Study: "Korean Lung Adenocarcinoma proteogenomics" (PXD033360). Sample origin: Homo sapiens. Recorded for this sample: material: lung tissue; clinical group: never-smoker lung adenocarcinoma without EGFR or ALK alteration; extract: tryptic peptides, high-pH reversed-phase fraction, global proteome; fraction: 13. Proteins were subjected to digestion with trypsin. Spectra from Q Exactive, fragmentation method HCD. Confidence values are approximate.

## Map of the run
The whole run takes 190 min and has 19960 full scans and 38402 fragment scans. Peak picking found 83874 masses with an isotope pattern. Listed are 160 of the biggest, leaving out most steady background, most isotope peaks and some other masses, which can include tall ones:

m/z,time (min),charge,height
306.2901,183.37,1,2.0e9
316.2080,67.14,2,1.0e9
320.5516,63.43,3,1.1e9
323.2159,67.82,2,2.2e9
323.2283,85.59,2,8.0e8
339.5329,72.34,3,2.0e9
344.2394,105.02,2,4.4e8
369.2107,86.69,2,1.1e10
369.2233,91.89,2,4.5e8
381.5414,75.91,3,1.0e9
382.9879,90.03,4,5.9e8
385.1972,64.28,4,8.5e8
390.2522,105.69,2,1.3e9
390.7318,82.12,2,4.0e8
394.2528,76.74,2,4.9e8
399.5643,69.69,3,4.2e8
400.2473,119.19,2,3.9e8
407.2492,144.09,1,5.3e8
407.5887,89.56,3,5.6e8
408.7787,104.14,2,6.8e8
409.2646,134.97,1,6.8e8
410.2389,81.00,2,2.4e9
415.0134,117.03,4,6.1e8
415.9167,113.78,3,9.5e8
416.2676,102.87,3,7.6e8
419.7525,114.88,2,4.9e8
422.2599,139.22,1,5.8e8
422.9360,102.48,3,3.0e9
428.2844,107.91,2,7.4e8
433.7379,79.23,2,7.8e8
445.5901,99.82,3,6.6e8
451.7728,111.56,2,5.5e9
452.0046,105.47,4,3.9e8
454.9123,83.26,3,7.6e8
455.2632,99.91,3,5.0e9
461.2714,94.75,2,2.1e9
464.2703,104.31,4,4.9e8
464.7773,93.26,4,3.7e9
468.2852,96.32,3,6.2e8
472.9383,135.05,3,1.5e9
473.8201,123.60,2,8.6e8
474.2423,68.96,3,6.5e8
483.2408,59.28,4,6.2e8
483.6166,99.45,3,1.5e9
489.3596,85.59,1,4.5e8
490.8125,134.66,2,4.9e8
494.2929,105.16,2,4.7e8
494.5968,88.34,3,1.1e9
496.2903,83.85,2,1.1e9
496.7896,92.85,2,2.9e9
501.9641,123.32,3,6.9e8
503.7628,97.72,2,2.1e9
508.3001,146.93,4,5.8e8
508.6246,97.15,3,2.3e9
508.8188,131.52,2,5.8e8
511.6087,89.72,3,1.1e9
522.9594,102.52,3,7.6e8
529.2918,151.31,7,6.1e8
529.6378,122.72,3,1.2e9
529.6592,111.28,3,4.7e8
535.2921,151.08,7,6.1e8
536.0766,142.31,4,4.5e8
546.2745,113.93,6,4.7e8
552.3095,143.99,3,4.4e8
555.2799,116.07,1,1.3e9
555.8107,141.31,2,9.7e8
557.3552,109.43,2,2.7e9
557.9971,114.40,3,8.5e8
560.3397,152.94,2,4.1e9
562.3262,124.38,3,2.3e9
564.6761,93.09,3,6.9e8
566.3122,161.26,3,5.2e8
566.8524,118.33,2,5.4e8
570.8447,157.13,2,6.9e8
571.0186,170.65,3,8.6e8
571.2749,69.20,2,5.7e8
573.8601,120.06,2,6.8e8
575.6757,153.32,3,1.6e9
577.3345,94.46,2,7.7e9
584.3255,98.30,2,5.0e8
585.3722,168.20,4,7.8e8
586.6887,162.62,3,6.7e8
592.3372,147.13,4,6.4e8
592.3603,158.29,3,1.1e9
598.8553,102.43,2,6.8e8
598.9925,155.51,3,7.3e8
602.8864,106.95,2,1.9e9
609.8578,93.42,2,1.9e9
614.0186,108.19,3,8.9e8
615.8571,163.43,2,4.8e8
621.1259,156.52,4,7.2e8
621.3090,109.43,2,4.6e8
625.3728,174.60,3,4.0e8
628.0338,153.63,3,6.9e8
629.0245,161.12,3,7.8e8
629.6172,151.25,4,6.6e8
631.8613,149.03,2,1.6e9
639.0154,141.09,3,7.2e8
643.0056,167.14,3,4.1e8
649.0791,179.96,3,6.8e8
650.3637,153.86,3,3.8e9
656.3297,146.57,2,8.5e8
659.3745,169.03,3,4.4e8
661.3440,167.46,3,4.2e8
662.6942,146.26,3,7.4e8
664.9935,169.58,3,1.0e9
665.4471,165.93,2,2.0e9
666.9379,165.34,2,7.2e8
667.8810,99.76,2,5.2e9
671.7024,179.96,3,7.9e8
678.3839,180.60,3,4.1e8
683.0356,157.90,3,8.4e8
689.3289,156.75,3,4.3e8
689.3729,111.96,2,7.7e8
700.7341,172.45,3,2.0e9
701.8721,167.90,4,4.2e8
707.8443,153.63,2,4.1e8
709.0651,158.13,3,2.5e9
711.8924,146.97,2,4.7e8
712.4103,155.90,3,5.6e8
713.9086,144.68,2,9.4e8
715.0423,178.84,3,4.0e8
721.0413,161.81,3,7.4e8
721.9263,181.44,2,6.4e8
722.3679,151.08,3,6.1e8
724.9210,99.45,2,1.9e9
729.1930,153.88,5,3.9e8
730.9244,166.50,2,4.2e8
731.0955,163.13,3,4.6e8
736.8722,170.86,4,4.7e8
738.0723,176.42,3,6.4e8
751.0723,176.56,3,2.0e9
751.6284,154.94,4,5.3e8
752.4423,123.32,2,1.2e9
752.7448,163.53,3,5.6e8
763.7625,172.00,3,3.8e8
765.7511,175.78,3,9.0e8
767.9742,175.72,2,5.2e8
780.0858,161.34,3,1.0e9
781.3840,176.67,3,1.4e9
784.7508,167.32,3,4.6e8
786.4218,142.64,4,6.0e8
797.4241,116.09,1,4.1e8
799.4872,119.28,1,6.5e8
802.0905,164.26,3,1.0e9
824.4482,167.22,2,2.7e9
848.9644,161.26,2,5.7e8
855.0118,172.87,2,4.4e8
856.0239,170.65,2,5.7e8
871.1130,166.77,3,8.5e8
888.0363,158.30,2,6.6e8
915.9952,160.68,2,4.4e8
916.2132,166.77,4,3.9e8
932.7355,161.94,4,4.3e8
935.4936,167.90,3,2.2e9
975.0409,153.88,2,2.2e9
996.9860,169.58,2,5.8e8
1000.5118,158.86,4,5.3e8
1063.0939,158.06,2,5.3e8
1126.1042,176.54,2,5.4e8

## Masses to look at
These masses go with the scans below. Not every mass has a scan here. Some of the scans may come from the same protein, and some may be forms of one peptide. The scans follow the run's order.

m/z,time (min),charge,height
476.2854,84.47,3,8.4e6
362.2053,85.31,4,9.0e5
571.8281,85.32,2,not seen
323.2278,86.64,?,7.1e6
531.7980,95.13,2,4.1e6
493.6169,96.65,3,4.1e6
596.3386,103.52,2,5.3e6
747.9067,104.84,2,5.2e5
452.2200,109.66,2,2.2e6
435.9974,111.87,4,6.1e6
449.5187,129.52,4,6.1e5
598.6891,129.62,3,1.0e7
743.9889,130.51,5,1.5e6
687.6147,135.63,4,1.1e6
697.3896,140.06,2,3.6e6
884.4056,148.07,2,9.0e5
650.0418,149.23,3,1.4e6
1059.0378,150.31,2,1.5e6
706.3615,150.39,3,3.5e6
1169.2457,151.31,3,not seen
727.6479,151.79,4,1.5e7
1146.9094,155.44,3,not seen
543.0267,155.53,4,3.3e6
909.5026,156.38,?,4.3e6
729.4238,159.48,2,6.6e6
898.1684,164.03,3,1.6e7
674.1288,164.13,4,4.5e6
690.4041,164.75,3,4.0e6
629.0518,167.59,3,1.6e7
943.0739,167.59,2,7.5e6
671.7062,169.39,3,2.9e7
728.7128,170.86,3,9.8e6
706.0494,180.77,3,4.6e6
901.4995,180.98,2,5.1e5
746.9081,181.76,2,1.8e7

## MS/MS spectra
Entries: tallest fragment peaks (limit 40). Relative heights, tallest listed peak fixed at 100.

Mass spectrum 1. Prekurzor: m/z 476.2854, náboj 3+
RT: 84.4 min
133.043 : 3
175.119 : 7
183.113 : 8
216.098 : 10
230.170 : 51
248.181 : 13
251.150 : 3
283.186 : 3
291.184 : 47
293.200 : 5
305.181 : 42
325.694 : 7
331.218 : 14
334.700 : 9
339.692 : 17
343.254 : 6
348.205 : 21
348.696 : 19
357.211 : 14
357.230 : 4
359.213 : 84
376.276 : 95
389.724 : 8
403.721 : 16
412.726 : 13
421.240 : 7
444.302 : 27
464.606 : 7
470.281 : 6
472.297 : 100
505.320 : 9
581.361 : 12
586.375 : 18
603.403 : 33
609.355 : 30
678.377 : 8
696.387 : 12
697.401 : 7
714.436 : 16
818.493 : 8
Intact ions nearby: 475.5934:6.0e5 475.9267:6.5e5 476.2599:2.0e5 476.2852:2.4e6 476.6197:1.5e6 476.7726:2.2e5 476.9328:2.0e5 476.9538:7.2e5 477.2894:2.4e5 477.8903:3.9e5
Peak assignments: y1 376.276; y3 603.403; y5 818.493; b1 359.213; b2 472.297; b3 609.355; b3++ 305.181; b4 696.387; b4++ 348.696; b5++ 412.726; y3-NH3 586.375; y4-NH3 714.436; b4-H2O 678.377; b4-H2O++ 339.692; b5-H2O++ 403.721; a1 331.218; a2 444.302; a3 581.361; precursor-H2O+++ 470.281; int. SQ 216.098; int. IH 251.150; whole tag 230.170
Hits:
1. [+229.1629]-EIHSQQVK[+229.1629]	almost certain

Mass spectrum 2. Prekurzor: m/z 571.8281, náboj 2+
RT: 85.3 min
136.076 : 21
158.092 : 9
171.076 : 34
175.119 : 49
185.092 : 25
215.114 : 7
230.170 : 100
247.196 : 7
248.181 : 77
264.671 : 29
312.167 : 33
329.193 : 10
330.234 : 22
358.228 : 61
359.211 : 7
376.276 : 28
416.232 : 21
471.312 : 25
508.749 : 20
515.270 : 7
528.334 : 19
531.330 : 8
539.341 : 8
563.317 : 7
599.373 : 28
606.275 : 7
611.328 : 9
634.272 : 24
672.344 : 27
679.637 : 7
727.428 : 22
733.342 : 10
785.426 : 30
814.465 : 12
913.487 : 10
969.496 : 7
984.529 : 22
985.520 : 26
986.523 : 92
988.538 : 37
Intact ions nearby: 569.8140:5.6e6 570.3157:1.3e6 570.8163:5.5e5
Peak assignments: y1 175.119; y3 329.193; y7 672.344; y8 785.426; b1 358.228; b2 471.312; b3 528.334; b4 599.373; b5 727.428; b6 814.465; y1-NH3 158.092; y2-NH3 215.114; y3-NH3 312.167; a1 330.234; precursor-NH3++ 563.317; whole tag 230.170
Hits:
1. [+229.1629]-QLGAQSPGR	almost certain

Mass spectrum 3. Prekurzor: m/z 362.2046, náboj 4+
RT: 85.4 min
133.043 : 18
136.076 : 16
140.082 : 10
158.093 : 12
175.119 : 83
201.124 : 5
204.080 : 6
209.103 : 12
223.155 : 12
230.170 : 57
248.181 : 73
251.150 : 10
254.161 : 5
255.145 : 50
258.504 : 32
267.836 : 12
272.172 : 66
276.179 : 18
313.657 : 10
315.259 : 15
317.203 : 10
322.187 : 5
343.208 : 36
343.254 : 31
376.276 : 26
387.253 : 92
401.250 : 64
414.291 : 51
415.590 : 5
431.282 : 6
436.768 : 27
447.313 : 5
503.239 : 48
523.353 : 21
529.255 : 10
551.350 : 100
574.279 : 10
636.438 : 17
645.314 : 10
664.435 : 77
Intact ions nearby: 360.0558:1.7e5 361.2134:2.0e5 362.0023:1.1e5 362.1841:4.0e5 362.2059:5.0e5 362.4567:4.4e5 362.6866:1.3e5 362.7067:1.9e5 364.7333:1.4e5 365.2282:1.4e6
Peak assignments: y1 175.119; y2 272.172; y3 343.208; y4 503.239; y5 574.279; y6 645.314; b1 343.254; b2 414.291; b3 551.350; b3++ 276.179; b4 664.435; b5++ 401.250; b5+++ 267.836; b6++ 436.768; y1-NH3 158.093; y2-H2O 254.161; y2-NH3 255.145; a1 315.259; a3 523.353; a4 636.438; int. AH 209.103; int. HL-CO 223.155; int. HL 251.150; int. AHL 322.187; imm C(cam) 133.043; whole tag 230.170
Hits:
1. [+229.1629]-LAHLHAAC[+57.0215]APR	almost certain

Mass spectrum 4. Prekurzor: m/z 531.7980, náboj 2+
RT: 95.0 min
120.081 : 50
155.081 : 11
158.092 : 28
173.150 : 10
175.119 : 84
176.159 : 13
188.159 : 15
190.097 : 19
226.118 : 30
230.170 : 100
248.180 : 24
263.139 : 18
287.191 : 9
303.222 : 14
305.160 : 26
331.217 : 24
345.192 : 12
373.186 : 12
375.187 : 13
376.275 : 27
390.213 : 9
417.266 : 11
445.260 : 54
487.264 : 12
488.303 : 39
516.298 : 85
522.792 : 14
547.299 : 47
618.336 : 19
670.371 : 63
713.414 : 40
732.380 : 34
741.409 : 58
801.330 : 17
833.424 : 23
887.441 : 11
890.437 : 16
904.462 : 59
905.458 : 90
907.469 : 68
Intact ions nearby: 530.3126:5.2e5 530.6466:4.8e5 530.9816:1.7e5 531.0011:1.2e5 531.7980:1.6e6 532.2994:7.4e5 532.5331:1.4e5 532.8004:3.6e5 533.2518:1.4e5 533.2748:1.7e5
Peak assignments: y1 175.119; y5 547.299; y6 618.336; y7 732.380; b1 331.217; b2 445.260; b3 516.298; b5 670.371; b6 741.409; y1-NH3 158.092; y2-NH3 305.160; a1 303.222; a2 417.266; a3 488.303; a6 713.414; precursor-H2O++ 522.792; int. PG 155.081; int. APG 226.118; int. PGAF 373.186; imm F 120.081; whole tag 230.170
Hits:
1. [+229.1629]-TNAPGAFR	almost certain

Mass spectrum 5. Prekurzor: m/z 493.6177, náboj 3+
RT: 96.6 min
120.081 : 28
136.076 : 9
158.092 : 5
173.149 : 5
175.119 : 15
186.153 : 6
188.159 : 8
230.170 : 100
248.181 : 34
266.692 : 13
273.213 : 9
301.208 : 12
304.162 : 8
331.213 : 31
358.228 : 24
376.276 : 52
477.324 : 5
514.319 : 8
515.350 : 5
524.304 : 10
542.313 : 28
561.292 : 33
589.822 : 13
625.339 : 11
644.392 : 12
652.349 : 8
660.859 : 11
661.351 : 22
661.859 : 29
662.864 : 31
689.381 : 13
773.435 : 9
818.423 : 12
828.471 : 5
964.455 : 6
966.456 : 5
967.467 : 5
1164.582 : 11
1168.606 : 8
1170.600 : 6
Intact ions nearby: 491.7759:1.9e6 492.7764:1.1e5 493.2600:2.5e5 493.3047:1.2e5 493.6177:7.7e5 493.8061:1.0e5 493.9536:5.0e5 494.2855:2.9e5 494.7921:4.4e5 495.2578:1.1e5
Peak assignments: y1 376.276; y2++ 266.692; y3++ 331.213; y8++ 589.822; b1 301.208; b2 358.228; b4 542.313; b5 689.381; b6 818.423; y2-NH3 515.350; y3-NH3 644.392; y4-NH3 773.435; b4-H2O 524.304; a1 273.213; a4 514.319; imm F 120.081; whole tag 230.170
Hits:
1. [+229.1629]-AGPSFEERK[+229.1629]	almost certain

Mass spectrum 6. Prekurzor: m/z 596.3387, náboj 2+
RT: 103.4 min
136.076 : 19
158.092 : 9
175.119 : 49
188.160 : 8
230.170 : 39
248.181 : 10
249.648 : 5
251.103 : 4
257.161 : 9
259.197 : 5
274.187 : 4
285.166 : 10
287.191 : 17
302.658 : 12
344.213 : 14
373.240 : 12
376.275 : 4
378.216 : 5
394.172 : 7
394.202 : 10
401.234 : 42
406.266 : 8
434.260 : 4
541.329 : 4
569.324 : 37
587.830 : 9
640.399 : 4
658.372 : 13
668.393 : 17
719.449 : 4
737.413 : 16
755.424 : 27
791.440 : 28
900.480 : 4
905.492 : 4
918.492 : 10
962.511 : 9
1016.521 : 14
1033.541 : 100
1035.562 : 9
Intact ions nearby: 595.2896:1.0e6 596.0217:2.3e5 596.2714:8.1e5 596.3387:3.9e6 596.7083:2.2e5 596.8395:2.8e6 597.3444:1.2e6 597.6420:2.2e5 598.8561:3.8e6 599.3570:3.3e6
Peak assignments: y1 175.119; y2 274.187; y7 791.440; y8 905.492; b1 287.191; b2 401.234; b4 569.324; b5 668.393; b6 755.424; b7 918.492; y1-NH3 158.092; y2-NH3 257.161; b6-H2O 737.413; b7-H2O 900.480; a1 259.197; a2 373.240; a4 541.329; a5 640.399; precursor-NH3++ 587.830; int. SY 251.103; imm Y 136.076; whole tag 230.170
Hits:
1. [+229.1629]-GNPAVSYVR	almost certain

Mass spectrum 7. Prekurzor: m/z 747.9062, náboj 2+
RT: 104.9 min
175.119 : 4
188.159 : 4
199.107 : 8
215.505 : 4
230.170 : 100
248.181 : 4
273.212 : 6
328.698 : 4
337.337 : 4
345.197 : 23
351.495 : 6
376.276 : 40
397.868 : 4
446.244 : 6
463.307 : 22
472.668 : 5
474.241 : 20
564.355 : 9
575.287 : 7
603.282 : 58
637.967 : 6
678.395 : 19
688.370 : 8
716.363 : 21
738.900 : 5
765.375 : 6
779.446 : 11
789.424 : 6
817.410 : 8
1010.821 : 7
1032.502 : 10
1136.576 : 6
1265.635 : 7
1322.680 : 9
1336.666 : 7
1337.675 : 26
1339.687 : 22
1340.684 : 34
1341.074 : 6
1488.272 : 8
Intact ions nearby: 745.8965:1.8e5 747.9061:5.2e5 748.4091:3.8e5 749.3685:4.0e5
Peak assignments: y1 376.276; y2 463.307; y3 564.355; y4 678.395; y5 779.446; b1 345.197; b2 474.241; b3 603.282; b4 716.363; b5 817.410; b7 1032.502; a2 446.244; a3 575.287; a4 688.370; a5 789.424; precursor-H2O++ 738.900; whole tag 230.170
Hits:
1. [+229.1629]-DEELTNTSK[+229.1629]	almost certain

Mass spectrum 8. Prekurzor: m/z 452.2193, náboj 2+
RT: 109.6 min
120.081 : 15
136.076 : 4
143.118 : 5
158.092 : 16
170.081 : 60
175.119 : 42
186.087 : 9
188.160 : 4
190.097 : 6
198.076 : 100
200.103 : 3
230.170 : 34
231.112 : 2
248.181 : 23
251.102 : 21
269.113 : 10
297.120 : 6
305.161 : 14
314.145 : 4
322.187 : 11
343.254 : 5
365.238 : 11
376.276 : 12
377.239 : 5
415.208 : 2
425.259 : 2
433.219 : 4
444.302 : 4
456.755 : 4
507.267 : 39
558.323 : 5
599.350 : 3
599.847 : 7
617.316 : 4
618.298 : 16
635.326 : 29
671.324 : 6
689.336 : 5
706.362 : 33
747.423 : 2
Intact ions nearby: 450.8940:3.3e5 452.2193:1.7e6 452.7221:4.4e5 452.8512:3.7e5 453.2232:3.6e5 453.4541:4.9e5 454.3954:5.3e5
Peak assignments: none
Hits: unidentified

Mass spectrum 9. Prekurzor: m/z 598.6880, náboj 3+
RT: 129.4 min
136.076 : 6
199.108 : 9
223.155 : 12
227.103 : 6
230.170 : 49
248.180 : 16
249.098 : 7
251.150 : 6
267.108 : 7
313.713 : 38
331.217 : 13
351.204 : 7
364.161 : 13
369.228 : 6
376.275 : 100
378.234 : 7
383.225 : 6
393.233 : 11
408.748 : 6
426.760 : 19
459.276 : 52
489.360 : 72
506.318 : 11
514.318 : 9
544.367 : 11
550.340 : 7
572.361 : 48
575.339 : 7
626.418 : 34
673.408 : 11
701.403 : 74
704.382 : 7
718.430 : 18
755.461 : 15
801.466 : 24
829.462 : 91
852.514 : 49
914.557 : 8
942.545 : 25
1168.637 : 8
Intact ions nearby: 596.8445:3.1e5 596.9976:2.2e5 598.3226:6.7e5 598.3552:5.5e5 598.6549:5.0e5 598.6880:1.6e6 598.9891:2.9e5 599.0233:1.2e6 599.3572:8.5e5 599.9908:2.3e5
Peak assignments: y1 376.275; y2 489.360; y3 626.418; y3++ 313.713; y4 755.461; y4++ 378.234; y5 852.514; y5++ 426.760; b1 331.217; b2 459.276; b3 572.361; b4 701.403; b5 829.462; b6 942.545; b8 1168.637; y4-H2O++ 369.228; a3 544.367; a4 673.408; a5 801.466; int. PE-CO 199.108; int. HI-CO 223.155; int. PE 227.103; int. EH-H2O 249.098; int. HI 251.150; int. EH 267.108; int. PEH 364.161; whole tag 230.170
Hits:
1. [+229.1629]-TQLEQLPEHIK[+229.1629]	almost certain

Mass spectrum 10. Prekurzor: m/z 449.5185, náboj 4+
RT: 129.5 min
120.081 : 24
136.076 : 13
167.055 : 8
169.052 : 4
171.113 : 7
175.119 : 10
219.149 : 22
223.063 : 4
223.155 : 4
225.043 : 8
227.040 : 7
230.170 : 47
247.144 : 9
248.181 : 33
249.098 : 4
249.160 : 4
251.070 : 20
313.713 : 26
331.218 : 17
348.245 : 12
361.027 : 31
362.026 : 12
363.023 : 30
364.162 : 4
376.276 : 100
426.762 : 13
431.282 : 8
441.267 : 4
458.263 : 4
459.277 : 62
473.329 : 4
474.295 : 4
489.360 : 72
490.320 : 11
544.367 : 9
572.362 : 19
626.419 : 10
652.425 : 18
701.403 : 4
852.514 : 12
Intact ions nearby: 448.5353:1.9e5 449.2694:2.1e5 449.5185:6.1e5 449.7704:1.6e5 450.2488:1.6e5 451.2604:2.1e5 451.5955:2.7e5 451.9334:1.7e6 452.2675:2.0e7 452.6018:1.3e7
Peak assignments: y1 376.276; y2 489.360; y3 626.419; y3++ 313.713; y5 852.514; y5++ 426.762; b1 331.218; b2 459.277; b3 572.362; b4 701.403; y6-H2O++ 474.295; b2-H2O 441.267; a2 431.282; a3 544.367; int. PEH 364.162; whole tag 230.170
Hits:
1. [+229.1629]-TQLEQLPEHIK[+229.1629] selected as M+1	almost certain

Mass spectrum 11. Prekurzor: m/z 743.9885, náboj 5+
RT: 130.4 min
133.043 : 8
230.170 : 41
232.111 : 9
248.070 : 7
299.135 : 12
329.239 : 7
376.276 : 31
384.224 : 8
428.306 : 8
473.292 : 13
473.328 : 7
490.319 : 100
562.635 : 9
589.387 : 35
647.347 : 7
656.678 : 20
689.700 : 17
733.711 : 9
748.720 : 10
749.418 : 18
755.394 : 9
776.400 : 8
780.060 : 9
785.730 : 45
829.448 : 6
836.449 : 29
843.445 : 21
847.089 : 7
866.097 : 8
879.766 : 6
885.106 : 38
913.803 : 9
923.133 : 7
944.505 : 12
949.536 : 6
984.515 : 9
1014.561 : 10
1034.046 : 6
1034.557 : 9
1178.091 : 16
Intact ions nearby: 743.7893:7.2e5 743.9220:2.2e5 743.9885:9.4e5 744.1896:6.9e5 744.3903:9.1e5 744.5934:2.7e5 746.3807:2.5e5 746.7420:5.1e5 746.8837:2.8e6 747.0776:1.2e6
Peak assignments: y1 376.276; y2 490.319; y3 589.387; y4 749.418; y5 836.449; y6 949.536; b1 329.239; b2 428.306; b6 944.505; b10++ 843.445; b10+++ 562.635; b13++ 984.515; b13+++ 656.678; b14++ 1034.046; b14+++ 689.700; b16++ 1178.091; b16+++ 785.730; b18+++ 847.089; b19+++ 866.097; b20+++ 885.106; y2-NH3 473.292; int. SC[+57.0215] 248.070; int. PSGG 299.135; imm C(cam) 133.043; whole tag 230.170; b14++ isotope 1034.557
Hits:
1. [+229.1629]-VVVC[+57.0215]QEHSC[+57.0215]K[+229.1629]PGQVC[+57.0215]QPSGGILSC[+57.0215]VNK[+229.1629] selected as M+1	almost certain

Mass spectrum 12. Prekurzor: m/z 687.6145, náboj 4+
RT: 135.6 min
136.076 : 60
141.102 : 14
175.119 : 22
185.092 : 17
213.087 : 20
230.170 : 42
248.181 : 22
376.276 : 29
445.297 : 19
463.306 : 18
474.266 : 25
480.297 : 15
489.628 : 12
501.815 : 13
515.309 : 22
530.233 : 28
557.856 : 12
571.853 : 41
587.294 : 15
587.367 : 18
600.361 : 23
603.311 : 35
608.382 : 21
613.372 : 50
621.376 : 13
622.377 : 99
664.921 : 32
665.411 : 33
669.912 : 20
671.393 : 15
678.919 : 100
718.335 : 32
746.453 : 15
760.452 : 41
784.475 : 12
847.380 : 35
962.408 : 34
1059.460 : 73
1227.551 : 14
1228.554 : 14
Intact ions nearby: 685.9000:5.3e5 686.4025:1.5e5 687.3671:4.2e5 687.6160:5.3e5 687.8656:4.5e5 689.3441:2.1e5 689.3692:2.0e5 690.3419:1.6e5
Peak assignments: y1 175.119; y4 474.266; y5 603.311; y6 718.335; y7 847.380; y8 962.408; y9 1059.460; y9++ 530.233; y11 1227.551; b7++ 515.309; b8++ 571.853; b9++ 622.377; b10++ 678.919; b11++ 760.452; b9-H2O++ 613.372; b10-H2O++ 669.912; int. PD-CO 185.092; int. PD 213.087; imm Y 136.076; whole tag 230.170; y11 isotope 1228.554
Hits:
1. [+229.1629]-QHRPPALLTLYPAPDEDEAVER selected as M+1	almost certain

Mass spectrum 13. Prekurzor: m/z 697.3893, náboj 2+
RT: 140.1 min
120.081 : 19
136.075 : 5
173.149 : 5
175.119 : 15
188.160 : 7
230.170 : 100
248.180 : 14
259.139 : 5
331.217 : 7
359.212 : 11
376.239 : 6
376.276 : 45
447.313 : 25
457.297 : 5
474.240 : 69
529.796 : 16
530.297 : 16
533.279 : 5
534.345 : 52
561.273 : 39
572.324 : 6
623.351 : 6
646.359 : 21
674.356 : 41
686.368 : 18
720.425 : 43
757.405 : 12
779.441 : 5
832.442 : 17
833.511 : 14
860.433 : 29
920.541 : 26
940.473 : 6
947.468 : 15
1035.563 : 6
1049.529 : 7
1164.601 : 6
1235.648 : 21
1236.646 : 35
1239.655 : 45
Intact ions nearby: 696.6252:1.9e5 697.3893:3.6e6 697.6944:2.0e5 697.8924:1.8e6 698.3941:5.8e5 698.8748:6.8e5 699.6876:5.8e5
Peak assignments: y1 376.276; y2 447.313; y3 534.345; y4 720.425; y5 833.511; y6 920.541; y7 1035.563; b1 359.212; b2 474.240; b3 561.273; b4 674.356; b5 860.433; b6 947.468; a1 331.217; a3 533.279; a4 646.359; a5 832.442; whole tag 230.170
Hits:
1. [+229.1629]-EDSLWSAK[+229.1629]	almost certain

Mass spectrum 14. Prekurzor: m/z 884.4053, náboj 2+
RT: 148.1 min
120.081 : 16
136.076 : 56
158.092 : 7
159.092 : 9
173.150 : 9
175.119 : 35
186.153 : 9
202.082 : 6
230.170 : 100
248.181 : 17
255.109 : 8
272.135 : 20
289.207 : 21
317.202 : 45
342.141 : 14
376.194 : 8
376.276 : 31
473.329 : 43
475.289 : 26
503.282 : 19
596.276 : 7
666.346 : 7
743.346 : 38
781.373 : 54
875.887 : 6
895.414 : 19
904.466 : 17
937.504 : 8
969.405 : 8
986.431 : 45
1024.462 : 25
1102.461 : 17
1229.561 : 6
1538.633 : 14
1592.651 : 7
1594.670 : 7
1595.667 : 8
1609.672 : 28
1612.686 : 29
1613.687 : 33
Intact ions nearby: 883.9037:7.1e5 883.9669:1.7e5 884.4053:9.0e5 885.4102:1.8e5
Peak assignments: none
Hits: no peptide assigned

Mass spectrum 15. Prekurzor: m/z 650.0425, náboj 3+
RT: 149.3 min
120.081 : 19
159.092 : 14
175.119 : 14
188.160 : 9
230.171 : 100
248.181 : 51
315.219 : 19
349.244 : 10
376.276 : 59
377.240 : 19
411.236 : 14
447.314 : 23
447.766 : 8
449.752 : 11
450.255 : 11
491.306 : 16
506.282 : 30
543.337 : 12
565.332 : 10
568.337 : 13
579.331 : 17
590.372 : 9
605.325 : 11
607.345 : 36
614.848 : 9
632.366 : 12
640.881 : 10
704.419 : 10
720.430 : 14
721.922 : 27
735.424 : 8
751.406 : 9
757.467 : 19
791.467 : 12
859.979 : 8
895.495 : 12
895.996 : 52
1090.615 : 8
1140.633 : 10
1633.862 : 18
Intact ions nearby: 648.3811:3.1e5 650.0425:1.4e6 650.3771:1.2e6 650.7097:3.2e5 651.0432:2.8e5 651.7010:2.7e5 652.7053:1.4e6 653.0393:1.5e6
Peak assignments: y1 376.276; y2 447.314; y3 607.345; y4 720.430; y5 791.467; y8 1090.615; y11++ 721.922; b1 377.240; b2 506.282; b8++ 579.331; b9++ 614.848; b11++ 751.406; b6-NH3++ 449.752; b8-NH3 1140.633; a1 349.244; imm F 120.081; whole tag 230.171; b6-NH3++ isotope 450.255
Hits:
1. [+229.1629]-FEPVRGLEAIC[+57.0215]AK[+229.1629]	almost certain

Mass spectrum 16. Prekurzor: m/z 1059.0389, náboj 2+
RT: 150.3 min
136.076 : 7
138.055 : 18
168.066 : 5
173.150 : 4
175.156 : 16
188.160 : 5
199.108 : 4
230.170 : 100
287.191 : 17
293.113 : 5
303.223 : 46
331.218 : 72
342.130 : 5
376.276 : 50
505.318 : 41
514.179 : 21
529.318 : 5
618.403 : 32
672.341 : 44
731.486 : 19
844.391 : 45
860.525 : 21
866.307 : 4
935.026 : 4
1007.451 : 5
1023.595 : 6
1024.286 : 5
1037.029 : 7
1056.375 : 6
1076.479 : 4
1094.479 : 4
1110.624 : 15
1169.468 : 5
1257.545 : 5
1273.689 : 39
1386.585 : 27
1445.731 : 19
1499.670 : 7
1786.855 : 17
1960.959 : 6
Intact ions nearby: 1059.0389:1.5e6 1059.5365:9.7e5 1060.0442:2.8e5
Peak assignments: y1 376.276; y2 505.318; y3 618.403; y4 731.486; y5 860.525; y6 1023.595; y7 1110.624; y8 1273.689; y10 1445.731; y13 1786.855; b1 331.218; b4 672.341; b6 844.391; b7 1007.451; b8 1094.479; b9 1257.545; b10 1386.585; b11 1499.670; b8-H2O 1076.479; a1 303.223; a3 529.318; int. YE 293.113; int. PED 342.130; int. PEDGD 514.179; imm Y 136.076; whole tag 230.170
Hits:
1. [+229.1629]-TPEDGDYSYEIIEK[+229.1629]	almost certain

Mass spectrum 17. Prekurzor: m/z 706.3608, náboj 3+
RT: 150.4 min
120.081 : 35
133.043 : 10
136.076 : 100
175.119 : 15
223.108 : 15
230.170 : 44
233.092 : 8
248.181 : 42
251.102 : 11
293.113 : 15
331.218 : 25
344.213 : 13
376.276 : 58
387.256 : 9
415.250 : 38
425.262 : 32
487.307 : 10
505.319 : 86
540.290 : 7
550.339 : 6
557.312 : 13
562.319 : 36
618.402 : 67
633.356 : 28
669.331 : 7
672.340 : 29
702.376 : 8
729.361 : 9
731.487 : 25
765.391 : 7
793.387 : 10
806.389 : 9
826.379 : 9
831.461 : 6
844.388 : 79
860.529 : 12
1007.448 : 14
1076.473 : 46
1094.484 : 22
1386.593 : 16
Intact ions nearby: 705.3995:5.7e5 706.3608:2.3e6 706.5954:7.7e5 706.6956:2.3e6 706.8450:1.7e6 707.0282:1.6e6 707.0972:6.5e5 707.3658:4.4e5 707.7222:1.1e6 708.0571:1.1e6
The same neutral mass as scan 16, in a different charge state and at about the same time. The peaks in common include scan 16's b7, b8, b10, y1, y2, y3, y4 and y5.
Peak assignments: y1 376.276; y2 505.319; y3 618.402; y4 731.487; y5 860.529; b1 331.218; b3 557.312; b4 672.340; b5 729.361; b6 844.388; b7 1007.448; b8 1094.484; b10 1386.593; y2-H2O 487.307; b6-H2O 826.379; b8-H2O 1076.473; int. YS-CO 223.108; int. YS-H2O 233.092; int. YS 251.102; int. YE 293.113; imm Y 136.076; whole tag 230.170
Hits:
1. [+229.1629]-TPEDGDYSYEIIEK[+229.1629]	almost certain

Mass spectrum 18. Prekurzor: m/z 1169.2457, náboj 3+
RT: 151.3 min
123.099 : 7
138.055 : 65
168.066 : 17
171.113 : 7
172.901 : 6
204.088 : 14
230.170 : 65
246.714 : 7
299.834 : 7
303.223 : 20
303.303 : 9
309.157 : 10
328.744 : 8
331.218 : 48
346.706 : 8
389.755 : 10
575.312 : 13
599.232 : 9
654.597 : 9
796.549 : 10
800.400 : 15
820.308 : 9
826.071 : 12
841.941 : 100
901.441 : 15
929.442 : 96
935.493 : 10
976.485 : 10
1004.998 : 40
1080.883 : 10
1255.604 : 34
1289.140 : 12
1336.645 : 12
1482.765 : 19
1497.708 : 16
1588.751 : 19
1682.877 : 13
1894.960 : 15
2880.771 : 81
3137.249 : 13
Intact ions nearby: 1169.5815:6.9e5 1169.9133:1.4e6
Peak assignments: y3++ 346.706; y5 935.493; y7++ 575.312; y10 1482.765; y12 1682.877; y12++ 841.941; y14 1894.960; y15++ 976.485; y16++ 1004.998; y21++ 1289.140; b1 331.218; b5 800.400; b6 929.442; b9 1255.604; b11 1497.708; a1 303.223; a6 901.441; int. LG 171.113; int. PEENE 599.232; whole tag 230.170
Hits:
1. [+229.1629]-TPEENEPTQLEGGPDSLGFETLENC[+57.0215]RK[+229.1629]	highly likely

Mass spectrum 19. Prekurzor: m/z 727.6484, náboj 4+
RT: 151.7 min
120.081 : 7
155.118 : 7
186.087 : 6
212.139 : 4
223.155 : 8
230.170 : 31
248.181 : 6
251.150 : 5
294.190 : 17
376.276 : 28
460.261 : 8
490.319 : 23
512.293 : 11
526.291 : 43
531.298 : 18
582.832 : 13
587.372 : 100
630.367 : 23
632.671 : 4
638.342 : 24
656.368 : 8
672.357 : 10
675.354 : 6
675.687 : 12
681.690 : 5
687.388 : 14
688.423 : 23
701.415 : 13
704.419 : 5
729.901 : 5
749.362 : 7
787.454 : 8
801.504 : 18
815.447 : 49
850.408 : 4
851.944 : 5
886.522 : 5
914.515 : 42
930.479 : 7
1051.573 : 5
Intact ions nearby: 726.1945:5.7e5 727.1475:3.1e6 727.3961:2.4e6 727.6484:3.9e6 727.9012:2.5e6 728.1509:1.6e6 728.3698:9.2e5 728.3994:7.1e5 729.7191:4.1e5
Peak assignments: y1 376.276; y2 490.319; y3 587.372; y3++ 294.190; y4 688.423; y5 801.504; b2 460.261; b3 531.298; b4 630.367; b5 687.388; b6 815.447; b7 914.515; b8 1051.573; b8++ 526.291; b9++ 582.832; b10++ 656.368; b11++ 729.901; a6 787.454; a7 886.522; int. GQ 186.087; int. HI-CO 223.155; int. HI 251.150; imm F 120.081; whole tag 230.170
Hits:
1. [+229.1629]-TEAVGQVHIFFQDGM[+15.9949]VTLTPNK[+229.1629] selected as M+1	highly likely

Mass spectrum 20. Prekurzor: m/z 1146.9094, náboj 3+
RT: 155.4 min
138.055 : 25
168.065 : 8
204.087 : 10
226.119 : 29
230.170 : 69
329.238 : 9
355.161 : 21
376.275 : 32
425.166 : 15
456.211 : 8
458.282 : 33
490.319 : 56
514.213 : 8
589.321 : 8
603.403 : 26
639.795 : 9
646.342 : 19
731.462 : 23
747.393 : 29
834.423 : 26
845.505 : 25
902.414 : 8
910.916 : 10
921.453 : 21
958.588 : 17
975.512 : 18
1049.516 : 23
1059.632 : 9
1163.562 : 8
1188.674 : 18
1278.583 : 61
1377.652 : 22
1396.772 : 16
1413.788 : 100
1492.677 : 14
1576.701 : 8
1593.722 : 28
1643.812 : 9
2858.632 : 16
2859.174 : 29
Peak assignments: y1 376.275; y2 490.319; y3 603.403; y4 731.462; y5 845.505; y6 958.588; y7 1059.632; y8 1188.674; y10 1413.788; b1 329.238; b2 458.282; b3 589.321; b4 646.342; b5 747.393; b6 834.423; b7 921.453; b8 1049.516; b9 1163.562; b10 1278.583; b11 1377.652; b12 1492.677; y10-NH3 1396.772; int. PQ 226.119; int. PQE 355.161; int. PQET 456.211; whole tag 230.170
Hits:
1. [+229.1629]-VEMGTSSQNDVDM[+15.9949]SWIPQETLNQINK[+229.1629]	highly likely

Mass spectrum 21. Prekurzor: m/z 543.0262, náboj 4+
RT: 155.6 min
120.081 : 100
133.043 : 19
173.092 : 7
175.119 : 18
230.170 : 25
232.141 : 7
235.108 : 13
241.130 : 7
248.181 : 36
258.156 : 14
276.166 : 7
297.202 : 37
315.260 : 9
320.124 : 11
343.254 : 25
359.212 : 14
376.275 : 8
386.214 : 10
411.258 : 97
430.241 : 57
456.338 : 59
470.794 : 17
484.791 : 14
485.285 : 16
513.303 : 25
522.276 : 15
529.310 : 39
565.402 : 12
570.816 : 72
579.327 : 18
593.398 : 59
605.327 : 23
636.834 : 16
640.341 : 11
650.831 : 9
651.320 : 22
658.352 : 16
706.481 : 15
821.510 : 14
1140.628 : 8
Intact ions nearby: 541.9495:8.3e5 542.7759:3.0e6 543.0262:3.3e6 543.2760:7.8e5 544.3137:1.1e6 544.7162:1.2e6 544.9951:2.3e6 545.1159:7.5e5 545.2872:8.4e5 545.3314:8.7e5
Peak assignments: y1 175.119; y2 276.166; b1 343.254; b2 456.338; b3 593.398; b3++ 297.202; b4 706.481; b5 821.510; b5++ 411.258; b6++ 484.791; b7++ 513.303; b8 1140.628; b8++ 570.816; b9++ 650.831; y2-H2O 258.156; y4-CH4SO 430.241; y5-CH4SO 529.310; y6-CH4SO 658.352; a1 315.260; a3 565.402; int. DFG 320.124; imm F 120.081; imm C(cam) 133.043; whole tag 230.170
Hits:
1. [+229.1629]-ILHIDFGDC[+57.0215]FEVAM[+15.9949]TR	highly likely

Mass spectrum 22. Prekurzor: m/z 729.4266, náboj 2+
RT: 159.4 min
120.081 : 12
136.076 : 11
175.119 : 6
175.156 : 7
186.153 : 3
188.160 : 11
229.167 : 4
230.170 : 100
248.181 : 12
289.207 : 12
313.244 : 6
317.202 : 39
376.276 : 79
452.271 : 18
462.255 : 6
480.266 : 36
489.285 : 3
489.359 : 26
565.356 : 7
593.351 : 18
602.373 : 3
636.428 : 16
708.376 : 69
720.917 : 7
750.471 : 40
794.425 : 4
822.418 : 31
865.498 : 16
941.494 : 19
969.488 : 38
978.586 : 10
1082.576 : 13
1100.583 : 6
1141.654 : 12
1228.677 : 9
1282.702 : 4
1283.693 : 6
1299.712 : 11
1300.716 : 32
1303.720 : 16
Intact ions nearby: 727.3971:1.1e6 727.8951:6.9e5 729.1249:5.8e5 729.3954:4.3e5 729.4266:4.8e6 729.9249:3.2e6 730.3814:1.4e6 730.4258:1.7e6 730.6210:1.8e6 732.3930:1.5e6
Peak assignments: y1 376.276; y2 489.359; y3 636.428; y4 750.471; y5 865.498; y6 978.586; y7 1141.654; b1 317.202; b2 480.266; b3 593.351; b4 708.376; b5 822.418; b6 969.488; b7 1082.576; b2-H2O 462.255; a1 289.207; a2 452.271; a3 565.356; a5 794.425; a6 941.494; precursor-NH3++ 720.917; imm F 120.081; imm Y 136.076; whole tag 230.170
Hits:
1. [+229.1629]-SYLDNFIK[+229.1629]	almost certain

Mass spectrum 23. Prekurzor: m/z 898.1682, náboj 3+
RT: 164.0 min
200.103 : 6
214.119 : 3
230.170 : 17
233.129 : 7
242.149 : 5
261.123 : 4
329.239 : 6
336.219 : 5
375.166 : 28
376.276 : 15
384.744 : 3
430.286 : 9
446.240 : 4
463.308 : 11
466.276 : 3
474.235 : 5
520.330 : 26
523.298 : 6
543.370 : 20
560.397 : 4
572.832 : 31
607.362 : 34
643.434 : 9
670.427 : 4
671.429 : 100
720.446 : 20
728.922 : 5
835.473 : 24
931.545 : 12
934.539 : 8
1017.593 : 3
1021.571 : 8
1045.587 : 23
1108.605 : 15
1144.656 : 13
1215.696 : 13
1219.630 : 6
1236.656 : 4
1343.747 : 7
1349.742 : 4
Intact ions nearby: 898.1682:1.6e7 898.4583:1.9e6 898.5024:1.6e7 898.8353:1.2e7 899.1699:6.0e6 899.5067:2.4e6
Peak assignments: y1 376.276; y2 463.308; y3 520.330; y4 607.362; y5 720.446; y6 835.473; y7 934.539; y8 1021.571; y9 1108.605; y10 1236.656; y11 1349.742; b1 329.239; b2 430.286; b3 543.370; b4 671.429; b6 931.545; b7 1045.587; b8 1144.656; b9 1215.696; b10 1343.747; y10-NH3 1219.630; a4 643.434; a7 1017.593; int. AQ 200.103; int. NV 214.119; int. PY-CO 233.129; int. LQ 242.149; int. PY 261.123; int. PYN 375.166; int. PYNV 474.235; whole tag 230.170
Hits:
1. [+229.1629]-VTLQPYNVAQLQSSVDLSGSK[+229.1629]	almost certain

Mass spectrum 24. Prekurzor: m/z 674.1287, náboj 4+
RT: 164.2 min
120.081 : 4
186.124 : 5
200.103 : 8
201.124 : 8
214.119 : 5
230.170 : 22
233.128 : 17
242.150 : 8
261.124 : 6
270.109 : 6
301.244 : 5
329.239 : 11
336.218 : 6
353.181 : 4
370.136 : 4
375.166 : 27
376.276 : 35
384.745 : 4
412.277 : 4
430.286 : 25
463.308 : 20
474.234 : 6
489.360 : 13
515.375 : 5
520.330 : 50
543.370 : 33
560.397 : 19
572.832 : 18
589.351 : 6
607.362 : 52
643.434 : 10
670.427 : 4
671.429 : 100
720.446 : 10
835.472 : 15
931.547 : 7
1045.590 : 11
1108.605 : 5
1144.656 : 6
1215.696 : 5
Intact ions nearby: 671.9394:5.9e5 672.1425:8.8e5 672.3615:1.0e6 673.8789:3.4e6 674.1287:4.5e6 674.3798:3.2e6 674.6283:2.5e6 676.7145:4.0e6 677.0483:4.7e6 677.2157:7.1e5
Peak assignments: y1 376.276; y2 463.308; y3 520.330; y4 607.362; y5 720.446; y6 835.472; y9 1108.605; b1 329.239; b2 430.286; b3 543.370; b4 671.429; b6 931.547; b7 1045.590; b8 1144.656; b9 1215.696; y4-H2O 589.351; b2-H2O 412.277; a1 301.244; a3 515.375; a4 643.434; int. NV-CO 186.124; int. AQ 200.103; int. LS 201.124; int. NV 214.119; int. PY-CO 233.128; int. LQ 242.150; int. PY 261.124; int. PYN 375.166; int. PYNV 474.234; whole tag 230.170
Hits:
1. [+229.1629]-VTLQPYNVAQLQSSVDLSGSK[+229.1629] selected as M+1	almost certain

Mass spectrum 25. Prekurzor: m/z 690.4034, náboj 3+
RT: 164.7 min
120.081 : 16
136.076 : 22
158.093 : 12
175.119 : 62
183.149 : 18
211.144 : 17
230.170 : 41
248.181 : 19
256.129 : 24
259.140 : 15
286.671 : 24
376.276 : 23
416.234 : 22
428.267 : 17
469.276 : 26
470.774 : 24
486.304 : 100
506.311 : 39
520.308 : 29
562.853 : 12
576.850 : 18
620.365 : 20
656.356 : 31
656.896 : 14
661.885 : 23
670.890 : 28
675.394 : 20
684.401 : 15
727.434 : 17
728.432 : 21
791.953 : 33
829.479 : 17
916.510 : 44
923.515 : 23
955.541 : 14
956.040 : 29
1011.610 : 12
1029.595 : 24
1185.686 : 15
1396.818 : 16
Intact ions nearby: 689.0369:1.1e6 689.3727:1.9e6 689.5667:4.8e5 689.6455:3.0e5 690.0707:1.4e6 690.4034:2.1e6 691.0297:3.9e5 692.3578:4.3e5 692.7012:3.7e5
Peak assignments: y1 175.119; y4 486.304; y6 728.432; y7 829.479; y8 916.510; y9 1029.595; y11 1185.686; b2 416.234; b3++ 286.671; b7++ 470.774; b8++ 520.308; b9++ 576.850; b10++ 620.365; b11++ 670.890; b12++ 727.434; b13++ 791.953; y1-NH3 158.093; y2-NH3 259.140; y4-NH3 469.276; b4-NH3 656.356; b7-NH3 923.515; b11-H2O++ 661.885; precursor-NH3+++ 684.401; int. PL-CO 183.149; int. PL 211.144; whole tag 230.170
Hits:
1. [+229.1629]-ADRTPLGVLSTLEPLTR selected as M+1	almost certain

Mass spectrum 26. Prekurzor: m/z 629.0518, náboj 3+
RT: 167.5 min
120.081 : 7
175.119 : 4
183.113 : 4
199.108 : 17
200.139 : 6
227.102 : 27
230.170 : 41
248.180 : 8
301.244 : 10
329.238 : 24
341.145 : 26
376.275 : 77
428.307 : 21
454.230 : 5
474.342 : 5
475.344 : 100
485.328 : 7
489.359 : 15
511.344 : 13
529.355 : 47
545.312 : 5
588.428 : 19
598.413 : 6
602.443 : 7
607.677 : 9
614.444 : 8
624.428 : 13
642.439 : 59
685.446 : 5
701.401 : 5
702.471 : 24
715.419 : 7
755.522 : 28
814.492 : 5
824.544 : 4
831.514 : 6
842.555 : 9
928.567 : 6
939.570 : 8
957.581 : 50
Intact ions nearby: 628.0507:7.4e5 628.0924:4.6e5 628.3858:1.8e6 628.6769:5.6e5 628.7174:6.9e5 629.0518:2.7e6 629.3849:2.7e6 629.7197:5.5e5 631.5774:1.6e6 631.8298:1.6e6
Peak assignments: y1 376.275; y2 475.344; y3 588.428; y4 702.471; y5 831.514; y6 928.567; b1 329.238; b2 428.307; b3 529.355; b4 642.439; b5 755.522; b6 842.555; b7 957.581; y4-NH3 685.446; y5-NH3 814.492; b3-H2O 511.344; b4-H2O 624.428; b6-H2O 824.544; b7-H2O 939.570; a1 301.244; a4 614.444; int. PE-CO 199.108; int. PE 227.102; int. PEN 341.145; int. PENI 454.230; whole tag 230.170
Hits:
1. [+229.1629]-VVTLLSDPENIVK[+229.1629]	almost certain

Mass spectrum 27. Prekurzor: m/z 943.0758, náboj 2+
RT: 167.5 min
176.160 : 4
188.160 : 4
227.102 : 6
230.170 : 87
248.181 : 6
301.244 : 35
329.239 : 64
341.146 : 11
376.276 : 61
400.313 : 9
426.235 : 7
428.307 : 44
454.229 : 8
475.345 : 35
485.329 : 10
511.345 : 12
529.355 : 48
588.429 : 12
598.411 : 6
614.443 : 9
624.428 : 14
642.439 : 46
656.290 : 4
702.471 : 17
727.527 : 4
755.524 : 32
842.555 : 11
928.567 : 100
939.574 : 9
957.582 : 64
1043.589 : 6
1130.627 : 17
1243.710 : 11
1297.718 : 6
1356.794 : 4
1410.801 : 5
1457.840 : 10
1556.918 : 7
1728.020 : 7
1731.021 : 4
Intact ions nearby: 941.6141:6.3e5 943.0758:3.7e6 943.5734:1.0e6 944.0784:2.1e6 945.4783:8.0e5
The same neutral mass as scan 26, at another charge and at about the same time. The peaks in common include scan 26's b5, b6, b7, y1, y2, y3, y4 and y6.
Peak assignments: y1 376.276; y2 475.345; y3 588.429; y4 702.471; y6 928.567; y7 1043.589; y8 1130.627; y9 1243.710; y10 1356.794; y11 1457.840; y12 1556.918; b1 329.239; b2 428.307; b3 529.355; b4 642.439; b5 755.524; b6 842.555; b7 957.582; b10 1297.718; b11 1410.801; b3-H2O 511.345; b4-H2O 624.428; b7-H2O 939.574; a1 301.244; a2 400.313; a4 614.443; a5 727.527; int. PE 227.102; int. PEN 341.146; int. PENI 454.229; whole tag 230.170
Hits:
1. [+229.1629]-VVTLLSDPENIVK[+229.1629]	almost certain

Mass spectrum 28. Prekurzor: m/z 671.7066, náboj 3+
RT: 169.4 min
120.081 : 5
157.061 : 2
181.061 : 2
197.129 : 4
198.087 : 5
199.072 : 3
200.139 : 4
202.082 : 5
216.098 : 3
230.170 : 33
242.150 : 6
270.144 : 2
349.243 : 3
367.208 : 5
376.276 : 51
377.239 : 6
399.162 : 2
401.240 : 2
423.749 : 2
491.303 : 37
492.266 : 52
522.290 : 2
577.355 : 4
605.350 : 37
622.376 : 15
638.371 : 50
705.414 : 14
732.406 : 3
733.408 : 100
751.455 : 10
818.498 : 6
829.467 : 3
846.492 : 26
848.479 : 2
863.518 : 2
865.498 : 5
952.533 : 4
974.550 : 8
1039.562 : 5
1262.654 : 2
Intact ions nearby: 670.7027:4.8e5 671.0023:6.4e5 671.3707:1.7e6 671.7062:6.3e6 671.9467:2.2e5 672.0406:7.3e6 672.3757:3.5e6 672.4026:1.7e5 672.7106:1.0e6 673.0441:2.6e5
Peak assignments: y1 376.276; y2 491.303; y3 638.371; y4 751.455; y5 865.498; y6 952.533; y7 1039.562; b1 377.239; b2 492.266; b3 605.350; b4 733.408; b5 846.492; b6 974.550; b9 1262.654; y5-NH3 848.479; b5-NH3 829.467; a1 349.243; a3 577.355; a4 705.414; a5 818.498; int. QS-H2O 198.087; int. SN 202.082; int. QS 216.098; int. LQ 242.150; imm F 120.081; whole tag 230.170
Hits:
1. [+229.1629]-FDLQIQSSNLFDK[+229.1629]	almost certain

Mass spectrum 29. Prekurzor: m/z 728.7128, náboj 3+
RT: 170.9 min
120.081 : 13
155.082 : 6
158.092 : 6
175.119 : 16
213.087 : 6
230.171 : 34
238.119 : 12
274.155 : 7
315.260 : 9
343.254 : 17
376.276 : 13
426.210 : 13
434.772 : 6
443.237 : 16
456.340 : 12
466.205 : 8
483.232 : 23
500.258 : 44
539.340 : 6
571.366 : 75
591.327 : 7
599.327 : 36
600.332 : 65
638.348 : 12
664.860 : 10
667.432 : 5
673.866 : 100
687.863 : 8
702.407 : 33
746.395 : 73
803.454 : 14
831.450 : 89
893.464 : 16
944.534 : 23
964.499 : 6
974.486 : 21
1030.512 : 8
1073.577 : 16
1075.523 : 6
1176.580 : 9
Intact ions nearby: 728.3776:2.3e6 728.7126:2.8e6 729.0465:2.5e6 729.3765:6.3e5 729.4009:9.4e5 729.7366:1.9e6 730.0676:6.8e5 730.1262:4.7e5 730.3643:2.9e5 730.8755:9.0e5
Peak assignments: y1 175.119; y4 443.237; y5 500.258; y6 599.327; y7 746.395; y8 893.464; y9 964.499; b1 343.254; b2 456.340; b3 571.366; b4 702.407; b5 831.450; b6 944.534; b7 1073.577; y1-NH3 158.092; y4-NH3 426.210; y5-NH3 483.232; y11-CH4SO 1176.580; a1 315.260; a5 803.454; int. GP 155.082; imm F 120.081; whole tag 230.171
Hits:
1. [+229.1629]-LLDMELEM[+15.9949]AFFVGPGNR	highly likely

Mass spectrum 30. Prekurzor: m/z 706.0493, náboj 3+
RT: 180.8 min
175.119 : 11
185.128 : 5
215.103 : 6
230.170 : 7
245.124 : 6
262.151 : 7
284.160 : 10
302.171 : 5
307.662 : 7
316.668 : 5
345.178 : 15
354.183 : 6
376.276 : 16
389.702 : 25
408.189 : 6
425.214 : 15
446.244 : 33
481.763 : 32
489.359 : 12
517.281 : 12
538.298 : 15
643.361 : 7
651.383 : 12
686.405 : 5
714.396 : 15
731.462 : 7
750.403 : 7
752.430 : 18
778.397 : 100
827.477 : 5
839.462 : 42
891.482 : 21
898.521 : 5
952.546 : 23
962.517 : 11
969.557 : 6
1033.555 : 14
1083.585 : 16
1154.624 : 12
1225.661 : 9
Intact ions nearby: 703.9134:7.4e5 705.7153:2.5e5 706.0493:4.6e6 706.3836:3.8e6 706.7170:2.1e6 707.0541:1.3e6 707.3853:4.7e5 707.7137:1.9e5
Peak assignments: y1 175.119; y2 262.151; y3 425.214; y4 538.298; y5 651.383; y6 752.430; y7 839.462; y8 952.546; y9 1083.585; y10 1154.624; y11 1225.661; b6 778.397; b7 891.482; b8 962.517; b9 1033.555; y2-NH3 245.124; y3-NH3 408.189; b5-CH4SO 643.361; b6-CH4SO 714.396; b7-CH4SO 827.477; b8-CH4SO 898.521; b9-CH4SO 969.557; a6 750.403; int. AI 185.128; int. LST-H2O 284.160; int. LST 302.171; whole tag 230.170
Hits:
1. [+229.1629]-AM[+15.9949]TTGAIAAMLSTILYSR	almost certain

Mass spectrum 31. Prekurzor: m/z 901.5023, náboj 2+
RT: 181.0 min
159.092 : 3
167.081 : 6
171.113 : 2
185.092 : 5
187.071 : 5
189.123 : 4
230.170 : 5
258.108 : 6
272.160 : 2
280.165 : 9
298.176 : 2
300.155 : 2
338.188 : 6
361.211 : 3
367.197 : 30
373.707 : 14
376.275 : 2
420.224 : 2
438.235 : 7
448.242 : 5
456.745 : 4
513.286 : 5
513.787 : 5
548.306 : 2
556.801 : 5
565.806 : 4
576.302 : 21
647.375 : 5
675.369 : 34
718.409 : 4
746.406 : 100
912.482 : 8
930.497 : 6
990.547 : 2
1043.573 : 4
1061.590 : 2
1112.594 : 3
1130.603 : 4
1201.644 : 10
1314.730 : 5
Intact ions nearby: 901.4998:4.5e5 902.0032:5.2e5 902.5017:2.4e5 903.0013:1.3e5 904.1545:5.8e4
Peak assignments: y2 189.123; b1 361.211; b2 448.242; b3 576.302; b4 675.369; b5 746.406; b7 930.497; b8 1043.573; b9 1130.603; b10 1201.644; b11 1314.730; y2-H2O 171.113; y3-H2O 300.155; b7-H2O 912.482; b9-H2O 1112.594; a3 548.306; a4 647.375; a5 718.409; int. PS-H2O 167.081; int. PS 185.092; int. GE 187.071; int. GEA 258.108; int. LSA 272.160; int. PSL-H2O 280.165; int. PSL 298.176; whole tag 230.170
Hits:
1. [+229.1629]-MSQVAPSLSALIGEAV	almost certain

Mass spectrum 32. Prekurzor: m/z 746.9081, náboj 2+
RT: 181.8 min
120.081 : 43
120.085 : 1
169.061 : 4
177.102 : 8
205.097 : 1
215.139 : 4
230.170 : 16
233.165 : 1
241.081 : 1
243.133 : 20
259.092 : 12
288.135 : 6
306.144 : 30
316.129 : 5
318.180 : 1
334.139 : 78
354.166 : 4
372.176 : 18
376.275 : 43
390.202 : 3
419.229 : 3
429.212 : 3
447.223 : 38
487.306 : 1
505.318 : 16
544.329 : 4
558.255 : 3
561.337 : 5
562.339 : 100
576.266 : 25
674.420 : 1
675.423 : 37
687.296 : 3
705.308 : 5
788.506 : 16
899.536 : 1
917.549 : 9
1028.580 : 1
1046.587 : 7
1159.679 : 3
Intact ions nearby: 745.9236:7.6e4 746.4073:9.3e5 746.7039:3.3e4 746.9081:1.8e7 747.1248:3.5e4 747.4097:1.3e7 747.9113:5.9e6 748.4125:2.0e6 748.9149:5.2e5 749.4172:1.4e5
Peak assignments: y1 376.275; y2 505.318; y3 562.339; y4 675.423; y5 788.506; y6 917.549; y7 1046.587; y8 1159.679; b3 334.139; b4 447.223; b5 576.266; b6 705.308; y2-H2O 487.306; y3-H2O 544.329; y6-H2O 899.536; y7-H2O 1028.580; b2-H2O 169.061; b3-H2O 316.129; b4-H2O 429.212; b5-H2O 558.255; b6-H2O 687.296; a3 306.144; a4 419.229; int. GF-CO 177.102; int. GF 205.097; int. LE-CO 215.139; int. EE-H2O 241.081; int. LE 243.133; int. EE 259.092; int. GFL 318.180; int. LEE-H2O 354.166; int. LEE 372.176; int. FLE 390.202; imm F 120.081; whole tag 230.170
Hits:
1. [+42.0106]-SGFLEELLGEK[+229.1629]	almost certain

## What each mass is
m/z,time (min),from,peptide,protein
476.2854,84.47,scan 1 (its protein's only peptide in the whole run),[+229.1629]-EIHSQQVK[+229.1629],STX18 (rests on one peptide)
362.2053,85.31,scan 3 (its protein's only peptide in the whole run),[+229.1629]-LAHLHAAC[+57.0215]APR,RINL (rests on one peptide)
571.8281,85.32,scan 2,[+229.1629]-QLGAQSPGR,MAP1B (or a close relative)
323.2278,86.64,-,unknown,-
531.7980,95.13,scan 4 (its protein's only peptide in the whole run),[+229.1629]-TNAPGAFR,SYNPO (or a close relative) (rests on one peptide)
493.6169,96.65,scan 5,[+229.1629]-AGPSFEERK[+229.1629],DDX27
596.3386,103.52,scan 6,[+229.1629]-GNPAVSYVR,FCGBP
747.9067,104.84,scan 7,[+229.1629]-DEELTNTSK[+229.1629],DDX27
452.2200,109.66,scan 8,unknown,-
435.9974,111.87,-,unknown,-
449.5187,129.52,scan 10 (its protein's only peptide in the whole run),[+229.1629]-TQLEQLPEHIK[+229.1629] selected as M+1,MRPS10 (rests on one peptide)
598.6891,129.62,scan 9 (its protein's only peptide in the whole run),[+229.1629]-TQLEQLPEHIK[+229.1629],MRPS10 (rests on one peptide)
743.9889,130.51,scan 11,[+229.1629]-VVVC[+57.0215]QEHSC[+57.0215]K[+229.1629]PGQVC[+57.0215]QPSGGILSC[+57.0215]VNK[+229.1629] selected as M+1,FCGBP
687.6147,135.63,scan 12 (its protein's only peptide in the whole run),[+229.1629]-QHRPPALLTLYPAPDEDEAVER selected as M+1,DOCK6 (rests on one peptide)
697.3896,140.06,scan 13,[+229.1629]-EDSLWSAK[+229.1629],NBN
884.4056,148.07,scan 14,unknown,-
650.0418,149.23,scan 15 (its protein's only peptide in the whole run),[+229.1629]-FEPVRGLEAIC[+57.0215]AK[+229.1629],DHCR24 (rests on one peptide)
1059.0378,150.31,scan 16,[+229.1629]-TPEDGDYSYEIIEK[+229.1629],MAP1B
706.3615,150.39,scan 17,[+229.1629]-TPEDGDYSYEIIEK[+229.1629],MAP1B
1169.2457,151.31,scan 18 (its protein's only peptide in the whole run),[+229.1629]-TPEENEPTQLEGGPDSLGFETLENC[+57.0215]RK[+229.1629],GNPTG (rests on one peptide)
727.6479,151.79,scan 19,[+229.1629]-TEAVGQVHIFFQDGM[+15.9949]VTLTPNK[+229.1629] selected as M+1,FCGBP
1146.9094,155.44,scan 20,[+229.1629]-VEMGTSSQNDVDM[+15.9949]SWIPQETLNQINK[+229.1629],SSR1
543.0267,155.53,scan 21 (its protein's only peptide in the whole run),[+229.1629]-ILHIDFGDC[+57.0215]FEVAM[+15.9949]TR,MTOR (rests on one peptide)
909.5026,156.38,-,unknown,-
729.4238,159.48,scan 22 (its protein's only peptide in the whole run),[+229.1629]-SYLDNFIK[+229.1629],PAK4 (rests on one peptide)
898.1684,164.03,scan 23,[+229.1629]-VTLQPYNVAQLQSSVDLSGSK[+229.1629],FCGBP
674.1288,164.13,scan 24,[+229.1629]-VTLQPYNVAQLQSSVDLSGSK[+229.1629] selected as M+1,FCGBP
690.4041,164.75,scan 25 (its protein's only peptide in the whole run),[+229.1629]-ADRTPLGVLSTLEPLTR selected as M+1,RINL (rests on one peptide)
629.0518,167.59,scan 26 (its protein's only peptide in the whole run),[+229.1629]-VVTLLSDPENIVK[+229.1629],PIK3R4 (rests on one peptide)
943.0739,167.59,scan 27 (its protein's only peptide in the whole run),[+229.1629]-VVTLLSDPENIVK[+229.1629],PIK3R4 (rests on one peptide)
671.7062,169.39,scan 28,[+229.1629]-FDLQIQSSNLFDK[+229.1629],ITGAV
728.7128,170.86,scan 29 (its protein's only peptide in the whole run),[+229.1629]-LLDMELEM[+15.9949]AFFVGPGNR,FAH (rests on one peptide)
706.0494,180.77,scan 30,[+229.1629]-AM[+15.9949]TTGAIAAMLSTILYSR,PSMB1
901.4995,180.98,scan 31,[+229.1629]-MSQVAPSLSALIGEAV,NOP56
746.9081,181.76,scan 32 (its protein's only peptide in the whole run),[+42.0106]-SGFLEELLGEK[+229.1629],NXN (rests on one peptide)

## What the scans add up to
- Scans 2, 16 and 17: 2 peptides of Microtubule-associated protein 1B (MAP1B, P46821). These scans cover residues 1071-1079 and 1932-1945 of its 2468 residues. 1 of the peptides could also come from a close relative.
- Scans 3 and 25: 2 peptides of Ras and Rab interactor-like protein (RINL, Q6ZS11). These scans cover residues 26-42 and 414-424 of its 566 residues.
- Scans 5 and 7: 2 peptides of Probable ATP-dependent RNA helicase DDX27 (DDX27, Q96GQ7). These scans cover residues 718-726 and 734-742 of its 765 residues.
- Scans 6, 11, 19, 23 and 24: 4 peptides of IgGFc-binding protein (FCGBP, Q9Y6R7). These scans cover residues 193-213, 1725-1733, 2817-2843 and 5288-5309 of its 5405 residues.